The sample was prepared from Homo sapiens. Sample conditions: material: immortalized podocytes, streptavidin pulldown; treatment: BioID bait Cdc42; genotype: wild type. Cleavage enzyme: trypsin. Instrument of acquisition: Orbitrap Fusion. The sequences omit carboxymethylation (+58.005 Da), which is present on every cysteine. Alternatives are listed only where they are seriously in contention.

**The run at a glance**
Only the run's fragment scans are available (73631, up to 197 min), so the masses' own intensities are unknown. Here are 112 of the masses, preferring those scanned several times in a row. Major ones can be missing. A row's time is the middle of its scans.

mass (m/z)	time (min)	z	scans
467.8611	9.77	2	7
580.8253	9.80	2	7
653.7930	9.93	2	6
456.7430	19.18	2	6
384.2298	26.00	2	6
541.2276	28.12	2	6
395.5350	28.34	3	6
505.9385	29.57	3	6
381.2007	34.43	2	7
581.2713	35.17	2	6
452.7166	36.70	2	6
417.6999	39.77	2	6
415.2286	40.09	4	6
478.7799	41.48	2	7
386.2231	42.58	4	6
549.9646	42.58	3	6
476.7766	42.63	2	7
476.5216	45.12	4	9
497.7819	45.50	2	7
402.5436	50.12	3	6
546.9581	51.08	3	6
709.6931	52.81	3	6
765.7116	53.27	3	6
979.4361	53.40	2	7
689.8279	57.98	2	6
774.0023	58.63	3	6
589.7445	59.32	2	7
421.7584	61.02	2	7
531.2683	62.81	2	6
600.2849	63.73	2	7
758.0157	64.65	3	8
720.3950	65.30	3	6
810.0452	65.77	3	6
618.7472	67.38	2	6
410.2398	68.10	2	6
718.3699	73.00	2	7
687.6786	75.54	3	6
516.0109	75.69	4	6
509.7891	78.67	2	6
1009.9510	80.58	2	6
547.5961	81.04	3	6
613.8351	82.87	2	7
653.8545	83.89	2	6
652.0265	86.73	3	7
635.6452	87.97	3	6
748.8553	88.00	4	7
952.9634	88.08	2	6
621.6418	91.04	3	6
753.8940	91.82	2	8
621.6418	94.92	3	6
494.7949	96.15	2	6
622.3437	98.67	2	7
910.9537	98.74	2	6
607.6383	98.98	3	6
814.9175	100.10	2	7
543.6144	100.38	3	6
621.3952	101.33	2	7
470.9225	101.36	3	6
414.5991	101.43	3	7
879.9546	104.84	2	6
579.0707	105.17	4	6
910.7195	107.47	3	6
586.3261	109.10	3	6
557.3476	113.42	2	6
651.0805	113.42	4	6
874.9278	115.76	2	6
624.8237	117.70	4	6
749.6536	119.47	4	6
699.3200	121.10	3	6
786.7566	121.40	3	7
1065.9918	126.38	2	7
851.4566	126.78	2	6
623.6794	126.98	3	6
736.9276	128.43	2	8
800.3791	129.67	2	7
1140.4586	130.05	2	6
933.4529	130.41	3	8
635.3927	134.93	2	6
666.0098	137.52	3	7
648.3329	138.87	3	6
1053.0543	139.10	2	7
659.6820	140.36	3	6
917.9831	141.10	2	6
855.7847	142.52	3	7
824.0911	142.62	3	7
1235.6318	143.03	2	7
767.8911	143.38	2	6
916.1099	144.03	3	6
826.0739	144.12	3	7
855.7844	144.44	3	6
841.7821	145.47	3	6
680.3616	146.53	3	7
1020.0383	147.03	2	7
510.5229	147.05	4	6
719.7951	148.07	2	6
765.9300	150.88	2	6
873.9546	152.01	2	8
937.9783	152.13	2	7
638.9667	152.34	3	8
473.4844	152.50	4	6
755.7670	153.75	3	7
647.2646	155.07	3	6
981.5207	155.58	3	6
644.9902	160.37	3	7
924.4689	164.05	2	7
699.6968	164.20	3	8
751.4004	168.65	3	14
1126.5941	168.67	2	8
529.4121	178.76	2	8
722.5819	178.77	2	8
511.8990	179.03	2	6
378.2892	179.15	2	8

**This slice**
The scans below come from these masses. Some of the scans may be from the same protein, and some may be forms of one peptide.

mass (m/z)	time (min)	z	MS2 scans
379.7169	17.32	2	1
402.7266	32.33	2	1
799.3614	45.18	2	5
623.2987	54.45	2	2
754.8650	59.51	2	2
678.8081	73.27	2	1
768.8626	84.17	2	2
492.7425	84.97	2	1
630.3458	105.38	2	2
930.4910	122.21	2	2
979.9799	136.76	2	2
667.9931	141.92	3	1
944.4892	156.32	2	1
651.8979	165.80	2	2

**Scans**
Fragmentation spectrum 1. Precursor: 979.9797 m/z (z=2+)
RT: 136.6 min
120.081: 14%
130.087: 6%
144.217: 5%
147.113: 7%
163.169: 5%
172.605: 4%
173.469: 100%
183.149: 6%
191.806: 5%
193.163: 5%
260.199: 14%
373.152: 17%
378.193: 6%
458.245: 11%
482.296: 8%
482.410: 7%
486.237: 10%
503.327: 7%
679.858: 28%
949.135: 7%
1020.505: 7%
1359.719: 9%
Match: [Gln->pyro-Glu]-QNFIDPLQNLCEKDLK, 0.90
From: Endophilin-A2 (SH3GL1, Q99961)
Assignments: 147.113 (y1), 260.199 (y2), 503.327 (y4), 1020.505 (y8), 679.858 (y11²⁺), 373.152 (b3), 486.237 (b4), 130.087 (y1-NH3), 458.245 (a4), 120.081 (imm. F)

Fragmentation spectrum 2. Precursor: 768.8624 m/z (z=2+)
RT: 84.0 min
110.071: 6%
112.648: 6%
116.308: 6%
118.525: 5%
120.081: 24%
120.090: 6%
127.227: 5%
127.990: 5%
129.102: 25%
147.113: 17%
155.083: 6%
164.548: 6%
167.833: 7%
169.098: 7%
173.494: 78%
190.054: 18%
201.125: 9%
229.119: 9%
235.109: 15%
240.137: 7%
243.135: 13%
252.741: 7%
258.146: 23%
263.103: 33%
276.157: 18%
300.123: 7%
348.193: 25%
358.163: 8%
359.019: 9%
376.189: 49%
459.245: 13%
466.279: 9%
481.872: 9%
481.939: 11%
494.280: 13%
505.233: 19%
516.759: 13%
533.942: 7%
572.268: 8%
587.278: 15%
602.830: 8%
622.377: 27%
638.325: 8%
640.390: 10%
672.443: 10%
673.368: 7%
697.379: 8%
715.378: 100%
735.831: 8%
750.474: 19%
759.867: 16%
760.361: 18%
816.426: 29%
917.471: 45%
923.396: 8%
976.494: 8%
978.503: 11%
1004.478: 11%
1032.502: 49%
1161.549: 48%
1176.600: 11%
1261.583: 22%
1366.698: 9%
Match: [Formyl]-SFLEDTTPARDEK, 0.85; else S[Formyl]FLEDTTPARDEK, 0.05
From: Rab-like protein 6 (RABL6, Q3YEC7)
Assignments, assuming the first: 147.113 (y1), 276.157 (y2), 715.378 (y6), 816.426 (y7), 917.471 (y8), 459.245 (y8²⁺), 1032.502 (y9), 516.759 (y9²⁺), 1161.549 (y10), 263.103 (b2), 376.189 (b3), 505.233 (b4), 1261.583 (b11), 129.102 (y1-H2O), 258.146 (y2-H2O), 697.379 (y6-H2O), 572.268 (y10-H2O²⁺), 235.109 (a2), 348.193 (a3), 759.867 (parent-H2O²⁺), 760.361 (parent-NH3²⁺), 169.098 (internal PA), 243.135 (internal LE), 358.163 (internal LED), 120.081 (imm. F)

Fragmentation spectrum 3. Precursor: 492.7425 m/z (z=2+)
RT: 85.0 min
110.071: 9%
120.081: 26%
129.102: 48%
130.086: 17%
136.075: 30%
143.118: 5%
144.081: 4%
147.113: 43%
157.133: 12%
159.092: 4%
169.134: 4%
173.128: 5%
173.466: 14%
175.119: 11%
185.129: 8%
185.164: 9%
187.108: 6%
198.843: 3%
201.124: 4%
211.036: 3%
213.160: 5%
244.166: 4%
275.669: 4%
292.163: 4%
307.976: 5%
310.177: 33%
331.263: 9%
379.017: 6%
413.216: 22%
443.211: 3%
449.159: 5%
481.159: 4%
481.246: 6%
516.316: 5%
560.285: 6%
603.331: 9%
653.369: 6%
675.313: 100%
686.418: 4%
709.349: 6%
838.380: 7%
Match: [Formyl]-RLDFDYK, 0.75; else other, 0.25
From: Endophilin-A2 (SH3GL1, Q99961) (or a close relative), if the peptide is right
Assignments: 147.113 (y1), 310.177 (y2), 413.216 (b3), 560.285 (b4), 675.313 (b5), 838.380 (b6), 129.102 (y1-H2O), 130.086 (y1-NH3), 120.081 (imm. F), 136.075 (imm. Y)

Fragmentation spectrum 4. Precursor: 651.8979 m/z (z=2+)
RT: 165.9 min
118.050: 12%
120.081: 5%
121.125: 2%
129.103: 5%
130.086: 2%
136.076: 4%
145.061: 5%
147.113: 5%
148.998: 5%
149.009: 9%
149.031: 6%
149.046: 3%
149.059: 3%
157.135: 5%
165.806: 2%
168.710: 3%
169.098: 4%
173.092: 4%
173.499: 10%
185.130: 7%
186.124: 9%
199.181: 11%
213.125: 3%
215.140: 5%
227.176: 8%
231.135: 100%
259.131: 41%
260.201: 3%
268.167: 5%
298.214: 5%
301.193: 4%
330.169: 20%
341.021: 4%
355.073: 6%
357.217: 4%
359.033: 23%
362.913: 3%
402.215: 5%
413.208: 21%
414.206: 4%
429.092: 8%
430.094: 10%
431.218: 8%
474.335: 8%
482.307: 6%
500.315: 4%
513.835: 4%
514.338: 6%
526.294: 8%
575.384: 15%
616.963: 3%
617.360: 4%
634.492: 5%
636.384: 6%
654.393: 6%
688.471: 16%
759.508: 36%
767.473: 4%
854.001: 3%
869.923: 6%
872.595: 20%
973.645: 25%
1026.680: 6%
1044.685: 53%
Match: unassigned

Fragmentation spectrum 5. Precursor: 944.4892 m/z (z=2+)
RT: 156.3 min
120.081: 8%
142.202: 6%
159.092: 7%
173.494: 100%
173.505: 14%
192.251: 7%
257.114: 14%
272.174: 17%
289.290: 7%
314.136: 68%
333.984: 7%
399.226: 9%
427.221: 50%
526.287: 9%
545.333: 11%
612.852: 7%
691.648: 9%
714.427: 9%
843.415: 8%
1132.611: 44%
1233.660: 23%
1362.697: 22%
Match: [Formyl]-LDGLVETPTGYIESLPR, 0.90
From: Nucleosome assembly protein 1-like 1 (NAP1L1, P55209)
Assignments: 272.174 (y2), 714.427 (y6), 1132.611 (y10), 1233.660 (y11), 1362.697 (y12), 257.114 (b2), 314.136 (b3), 427.221 (b4), 526.287 (b5), 399.226 (a4)

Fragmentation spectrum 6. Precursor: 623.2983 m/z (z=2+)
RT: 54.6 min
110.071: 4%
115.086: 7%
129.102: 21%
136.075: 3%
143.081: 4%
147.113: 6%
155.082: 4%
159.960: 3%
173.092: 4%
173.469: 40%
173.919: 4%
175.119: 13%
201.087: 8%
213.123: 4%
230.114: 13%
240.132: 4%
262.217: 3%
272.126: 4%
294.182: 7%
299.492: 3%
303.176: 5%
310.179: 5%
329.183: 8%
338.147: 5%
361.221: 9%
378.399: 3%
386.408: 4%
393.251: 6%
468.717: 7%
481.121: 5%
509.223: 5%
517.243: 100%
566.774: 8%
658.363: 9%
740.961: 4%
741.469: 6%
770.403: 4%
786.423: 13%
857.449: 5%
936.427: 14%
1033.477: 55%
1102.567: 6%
Match: [Acetyl]-AVPGCNKDSVR, 0.99
From: Protein SREK1IP1 (SREK1IP1, Q8N9Q2)
Assignments: 175.119 (y1), 361.221 (y3), 936.427 (y8), 468.717 (y8²⁺), 1033.477 (y9), 517.243 (y9²⁺), 566.774 (y10²⁺), 213.123 (b2), 310.179 (b3), 155.082 (internal PG)

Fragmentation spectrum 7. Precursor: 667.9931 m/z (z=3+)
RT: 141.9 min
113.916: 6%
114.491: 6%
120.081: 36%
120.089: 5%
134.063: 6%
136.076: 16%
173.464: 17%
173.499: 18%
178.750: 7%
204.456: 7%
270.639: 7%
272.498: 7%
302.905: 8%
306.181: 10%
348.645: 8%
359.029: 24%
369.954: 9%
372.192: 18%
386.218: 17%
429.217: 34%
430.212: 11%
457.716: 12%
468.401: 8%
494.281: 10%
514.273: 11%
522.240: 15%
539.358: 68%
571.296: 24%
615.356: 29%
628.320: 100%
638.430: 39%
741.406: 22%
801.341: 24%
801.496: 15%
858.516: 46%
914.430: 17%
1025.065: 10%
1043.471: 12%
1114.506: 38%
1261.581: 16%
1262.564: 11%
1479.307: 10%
Match: unidentified

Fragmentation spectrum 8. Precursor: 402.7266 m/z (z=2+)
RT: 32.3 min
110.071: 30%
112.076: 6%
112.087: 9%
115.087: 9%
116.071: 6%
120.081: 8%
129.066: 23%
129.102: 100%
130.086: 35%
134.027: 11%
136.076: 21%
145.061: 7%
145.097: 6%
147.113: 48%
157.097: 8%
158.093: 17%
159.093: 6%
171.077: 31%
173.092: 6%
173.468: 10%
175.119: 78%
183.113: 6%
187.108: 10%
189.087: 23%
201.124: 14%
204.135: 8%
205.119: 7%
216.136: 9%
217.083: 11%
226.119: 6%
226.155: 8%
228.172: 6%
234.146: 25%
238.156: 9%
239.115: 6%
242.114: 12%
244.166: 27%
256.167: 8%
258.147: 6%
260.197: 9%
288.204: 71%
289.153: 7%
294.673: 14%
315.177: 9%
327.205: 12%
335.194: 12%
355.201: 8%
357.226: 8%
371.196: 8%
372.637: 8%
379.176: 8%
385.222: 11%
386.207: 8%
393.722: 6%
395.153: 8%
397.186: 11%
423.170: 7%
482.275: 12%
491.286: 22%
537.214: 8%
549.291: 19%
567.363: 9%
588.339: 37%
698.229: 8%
Match: [Formyl]-KVDVTSK, 0.80; else K[Formyl]VDVTSK, 0.05; else other, 0.15
From: Endophilin-A2 (SH3GL1, Q99961)
Assignments, assuming the first: 147.113 (y1), 234.146 (y2), 335.194 (y3), 549.291 (y5), 157.097 (b1), 256.167 (b2), 371.196 (b3), 130.086 (y1-NH3), 216.136 (y2-H2O), 238.156 (b2-H2O), 129.102 (a1), 228.172 (a2), 393.722 (parent-H2O²⁺)

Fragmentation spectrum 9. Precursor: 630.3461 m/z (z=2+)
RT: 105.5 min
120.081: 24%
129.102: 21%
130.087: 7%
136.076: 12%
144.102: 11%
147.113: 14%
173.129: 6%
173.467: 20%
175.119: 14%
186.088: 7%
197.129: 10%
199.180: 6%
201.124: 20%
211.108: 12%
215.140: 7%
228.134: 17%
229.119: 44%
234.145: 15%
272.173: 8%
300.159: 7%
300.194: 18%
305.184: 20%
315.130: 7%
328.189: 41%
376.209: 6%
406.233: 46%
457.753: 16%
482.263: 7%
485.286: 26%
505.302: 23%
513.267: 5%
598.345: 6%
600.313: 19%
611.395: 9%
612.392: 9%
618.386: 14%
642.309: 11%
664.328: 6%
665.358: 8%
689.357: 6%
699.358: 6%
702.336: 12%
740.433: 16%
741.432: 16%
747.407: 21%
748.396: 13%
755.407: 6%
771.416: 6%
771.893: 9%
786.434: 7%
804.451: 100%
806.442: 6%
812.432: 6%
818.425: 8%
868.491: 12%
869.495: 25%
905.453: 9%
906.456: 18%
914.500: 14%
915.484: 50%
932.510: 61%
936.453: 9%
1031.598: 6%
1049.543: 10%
Match: AVQDDLLLSSAK, 0.65; else other, 0.35
From: Basic helix-loop-helix domain-containing protein USF3 (USF3, Q68DE3), if the peptide is right
Assignments: 147.113 (y1), 305.184 (y3), 505.302 (y5), 618.386 (y6), 642.309 (b6), 755.407 (b7), 868.491 (b8), 129.102 (y1-H2O), 130.087 (y1-NH3), 201.124 (y2-NH3)
Probable co-eluting peptide: VRELLEQISAFDNVPR (3+), giving 175.119 (y1), 272.173 (y2), 485.286 (y4), 600.313 (y5), 611.395 (b5), 740.433 (b6), 818.425 (y7), 905.453 (y8)

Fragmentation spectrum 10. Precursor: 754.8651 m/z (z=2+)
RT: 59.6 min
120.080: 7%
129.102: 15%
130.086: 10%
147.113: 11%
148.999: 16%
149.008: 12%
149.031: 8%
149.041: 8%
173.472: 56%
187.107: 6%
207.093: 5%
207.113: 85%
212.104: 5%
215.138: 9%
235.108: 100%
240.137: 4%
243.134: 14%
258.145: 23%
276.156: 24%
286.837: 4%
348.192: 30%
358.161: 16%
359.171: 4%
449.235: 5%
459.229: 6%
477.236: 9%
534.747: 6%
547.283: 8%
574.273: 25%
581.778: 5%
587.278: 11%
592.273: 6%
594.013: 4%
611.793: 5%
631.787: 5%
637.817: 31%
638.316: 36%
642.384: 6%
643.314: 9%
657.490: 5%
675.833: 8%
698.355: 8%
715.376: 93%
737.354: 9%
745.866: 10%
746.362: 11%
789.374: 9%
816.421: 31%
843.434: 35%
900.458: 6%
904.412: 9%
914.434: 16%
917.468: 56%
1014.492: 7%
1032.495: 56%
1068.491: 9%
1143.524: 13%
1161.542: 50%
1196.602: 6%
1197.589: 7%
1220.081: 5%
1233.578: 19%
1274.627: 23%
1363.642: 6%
Compared with scan 2, the neutral mass is about 27.99 Da lighter. The peaks in common include scan 2's y1, y2, y6, y7, y8, y9 and y10. Moved by the same mass: that scan's b2 to 235.108, b3 to 348.192, b4 to 477.236, b11 to 1233.578.
Match: SFLEDTTPARDEK, 0.99
From: Rab-like protein 6 (RABL6, Q3YEC7)
Assignments: 147.113 (y1), 276.156 (y2), 547.283 (y4), 715.376 (y6), 816.421 (y7), 917.468 (y8), 1032.495 (y9), 1161.542 (y10), 1274.627 (y11), 637.817 (y11²⁺), 235.108 (b2), 348.192 (b3), 477.236 (b4), 1233.578 (b11), 129.102 (y1-H2O), 130.086 (y1-NH3), 258.145 (y2-H2O), 698.355 (y6-NH3), 1014.492 (y9-H2O), 1143.524 (y10-H2O), 207.113 (a2), 745.866 (parent-H2O²⁺), 746.362 (parent-NH3²⁺), 215.138 (internal LE-CO), 243.134 (internal LE), 358.161 (internal LED), 120.080 (imm. F), 638.316 (y11²⁺ iso1)

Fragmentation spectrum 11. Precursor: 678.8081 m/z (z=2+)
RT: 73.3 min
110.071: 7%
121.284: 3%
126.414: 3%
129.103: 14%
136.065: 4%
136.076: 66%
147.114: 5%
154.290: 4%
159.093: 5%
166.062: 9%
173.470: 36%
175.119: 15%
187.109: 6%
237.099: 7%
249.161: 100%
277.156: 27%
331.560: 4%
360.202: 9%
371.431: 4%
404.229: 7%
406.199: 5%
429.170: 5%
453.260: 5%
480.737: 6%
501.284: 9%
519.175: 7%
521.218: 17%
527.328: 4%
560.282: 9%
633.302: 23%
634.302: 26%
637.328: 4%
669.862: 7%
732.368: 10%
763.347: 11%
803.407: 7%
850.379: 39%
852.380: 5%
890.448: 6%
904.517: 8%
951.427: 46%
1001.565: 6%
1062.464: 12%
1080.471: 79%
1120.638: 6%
Match: YIETSELCGGAR, 0.99
From: Dynamin-1-like protein (DNM1L, O00429)
Assignments: 175.119 (y1), 360.202 (y4), 521.218 (y5), 634.302 (y6), 763.347 (y7), 850.379 (y8), 951.427 (y9), 1080.471 (y10), 277.156 (b2), 406.199 (b3), 1062.464 (y10-H2O), 249.161 (a2), 136.076 (imm. Y)

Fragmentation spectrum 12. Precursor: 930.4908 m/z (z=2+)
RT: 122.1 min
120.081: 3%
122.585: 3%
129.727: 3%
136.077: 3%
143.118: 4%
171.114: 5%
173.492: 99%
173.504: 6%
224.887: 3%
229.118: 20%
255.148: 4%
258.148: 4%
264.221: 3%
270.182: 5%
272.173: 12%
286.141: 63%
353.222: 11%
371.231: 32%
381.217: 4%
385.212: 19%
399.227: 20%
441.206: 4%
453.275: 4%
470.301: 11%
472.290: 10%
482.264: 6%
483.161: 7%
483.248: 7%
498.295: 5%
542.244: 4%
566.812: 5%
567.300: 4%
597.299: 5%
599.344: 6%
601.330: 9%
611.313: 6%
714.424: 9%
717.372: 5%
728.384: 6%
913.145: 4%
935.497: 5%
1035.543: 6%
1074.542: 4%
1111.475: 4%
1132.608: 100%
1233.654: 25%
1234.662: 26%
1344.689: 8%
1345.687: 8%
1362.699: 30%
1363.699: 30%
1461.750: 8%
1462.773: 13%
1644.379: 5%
Against scan 5, this peptide measures about 28.00 Da lighter. The peaks in common include scan 5's y2, y6, y10, y11 and y12. Shifted by that mass: that scan's b2 to 229.118, b3 to 286.141, b4 to 399.227, b5 to 498.295.
Match: LDGLVETPTGYIESLPR, 0.99
From: Nucleosome assembly protein 1-like 1 (NAP1L1, P55209)
Assignments: 272.173 (y2), 472.290 (y4), 601.330 (y5), 714.424 (y6), 1035.543 (y9), 1132.608 (y10), 566.812 (y10²⁺), 1233.654 (y11), 1362.699 (y12), 1461.750 (y13), 229.118 (b2), 286.141 (b3), 399.227 (b4), 498.295 (b5), 728.384 (b7), 255.148 (y2-NH3), 1344.689 (y12-H2O), 1345.687 (y12-NH3), 381.217 (b4-H2O), 258.148 (a3), 371.231 (a4), 470.301 (a5), 143.118 (internal GL-CO), 171.114 (internal GL), 270.182 (internal GLV), 385.212 (internal DGLV), 136.077 (imm. Y), 1234.662 (y11 iso1), 1363.699 (y12 iso1)

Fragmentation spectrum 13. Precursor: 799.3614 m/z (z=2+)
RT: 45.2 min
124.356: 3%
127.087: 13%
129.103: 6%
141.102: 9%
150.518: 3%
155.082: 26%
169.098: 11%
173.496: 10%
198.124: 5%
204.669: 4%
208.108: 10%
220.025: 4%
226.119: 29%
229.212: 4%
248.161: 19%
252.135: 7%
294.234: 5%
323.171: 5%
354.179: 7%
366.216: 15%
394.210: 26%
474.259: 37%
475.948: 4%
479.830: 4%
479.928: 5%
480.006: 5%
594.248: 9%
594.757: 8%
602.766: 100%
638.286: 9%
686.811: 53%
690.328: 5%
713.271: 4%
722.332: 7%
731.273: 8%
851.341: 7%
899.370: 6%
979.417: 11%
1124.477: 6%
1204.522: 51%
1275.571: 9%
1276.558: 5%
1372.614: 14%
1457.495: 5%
Match: GPAPAPQQCSEPETK, 0.99
From: Rab-like protein 6 (RABL6, Q3YEC7)
Assignments: 248.161 (y2), 474.259 (y4), 690.328 (y6), 851.341 (y7), 979.417 (y8), 1204.522 (y10), 602.766 (y10²⁺), 1275.571 (y11), 638.286 (y11²⁺), 1372.614 (y12), 686.811 (y12²⁺), 722.332 (y13²⁺), 155.082 (b2), 226.119 (b3), 323.171 (b4), 394.210 (b5), 1124.477 (b11), 129.103 (y1-H2O), 594.248 (y10-NH3²⁺), 208.108 (b3-H2O), 127.087 (a2), 198.124 (a3), 366.216 (a5), 141.102 (internal PA-CO), 169.098 (internal PA), 354.179 (internal PQQ), 731.273 (internal PQQCSE)

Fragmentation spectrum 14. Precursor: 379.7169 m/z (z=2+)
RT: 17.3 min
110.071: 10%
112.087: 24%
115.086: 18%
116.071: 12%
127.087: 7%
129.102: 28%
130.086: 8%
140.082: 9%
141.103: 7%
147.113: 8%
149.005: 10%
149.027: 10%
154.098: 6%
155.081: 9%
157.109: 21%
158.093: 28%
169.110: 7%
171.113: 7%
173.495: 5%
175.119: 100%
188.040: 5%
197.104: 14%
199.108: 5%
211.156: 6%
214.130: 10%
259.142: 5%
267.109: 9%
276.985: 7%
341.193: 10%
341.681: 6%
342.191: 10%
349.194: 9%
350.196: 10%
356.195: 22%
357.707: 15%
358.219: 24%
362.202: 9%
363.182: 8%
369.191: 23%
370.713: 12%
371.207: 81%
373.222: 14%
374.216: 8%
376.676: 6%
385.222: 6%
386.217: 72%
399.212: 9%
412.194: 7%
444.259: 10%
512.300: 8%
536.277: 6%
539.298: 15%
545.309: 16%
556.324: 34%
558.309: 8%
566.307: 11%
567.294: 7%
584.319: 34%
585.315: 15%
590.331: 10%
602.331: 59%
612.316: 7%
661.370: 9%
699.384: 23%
Match: RGTAPTR, 0.98
From: Rab-like protein 6 (RABL6, Q3YEC7)
Assignments: 175.119 (y1), 373.222 (y3), 444.259 (y4), 545.309 (y5), 602.331 (y6), 214.130 (b2), 386.217 (b4), 584.319 (b6), 157.109 (y1-H2O), 158.093 (y1-NH3), 259.142 (y2-NH3), 356.195 (y3-NH3), 197.104 (b2-NH3), 369.191 (b4-NH3), 566.307 (b6-H2O), 567.294 (b6-NH3), 556.324 (a6), 370.713 (parent-H2O²⁺), 371.207 (parent-NH3²⁺), 171.113 (internal PT-CO), 199.108 (internal PT), 112.087 (imm. R-NH3)

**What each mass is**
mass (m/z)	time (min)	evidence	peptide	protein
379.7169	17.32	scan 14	RGTAPTR	RABL6
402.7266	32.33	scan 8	[Formyl]-KVDVTSK (site uncertain)	SH3GL1
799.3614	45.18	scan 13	GPAPAPQQCSEPETK	RABL6
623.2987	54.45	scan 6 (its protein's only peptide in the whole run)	[Acetyl]-AVPGCNKDSVR	SREK1IP1 (rests on one peptide)
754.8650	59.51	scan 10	SFLEDTTPARDEK	RABL6
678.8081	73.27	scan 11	YIETSELCGGAR	DNM1L
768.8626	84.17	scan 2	[Formyl]-SFLEDTTPARDEK (site uncertain)	RABL6
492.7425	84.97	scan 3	[Formyl]-RLDFDYK (uncertain)	SH3GL1 (or a close relative), if the peptide is right
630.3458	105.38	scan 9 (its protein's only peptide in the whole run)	AVQDDLLLSSAK (uncertain)	USF3, if the peptide is right (rests on one peptide)
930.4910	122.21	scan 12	LDGLVETPTGYIESLPR	NAP1L1
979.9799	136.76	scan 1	[Gln->pyro-Glu]-QNFIDPLQNLCEKDLK	SH3GL1
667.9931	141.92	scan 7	unknown	-
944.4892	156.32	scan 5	[Formyl]-LDGLVETPTGYIESLPR	NAP1L1
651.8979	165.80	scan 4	unknown	-

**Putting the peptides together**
- Scans 1 and 8: 2 peptides of Endophilin-A2 (SH3GL1, Q99961). These scans cover residues 39-45 and 137-152 of its 368 residues. Scan 3 may belong here too.
- Scans 2, 10, 13 and 14: 3 peptides of Rab-like protein 6 (RABL6, Q3YEC7). These scans cover residues 402-414, 483-497 and 508-514 of its 729 residues.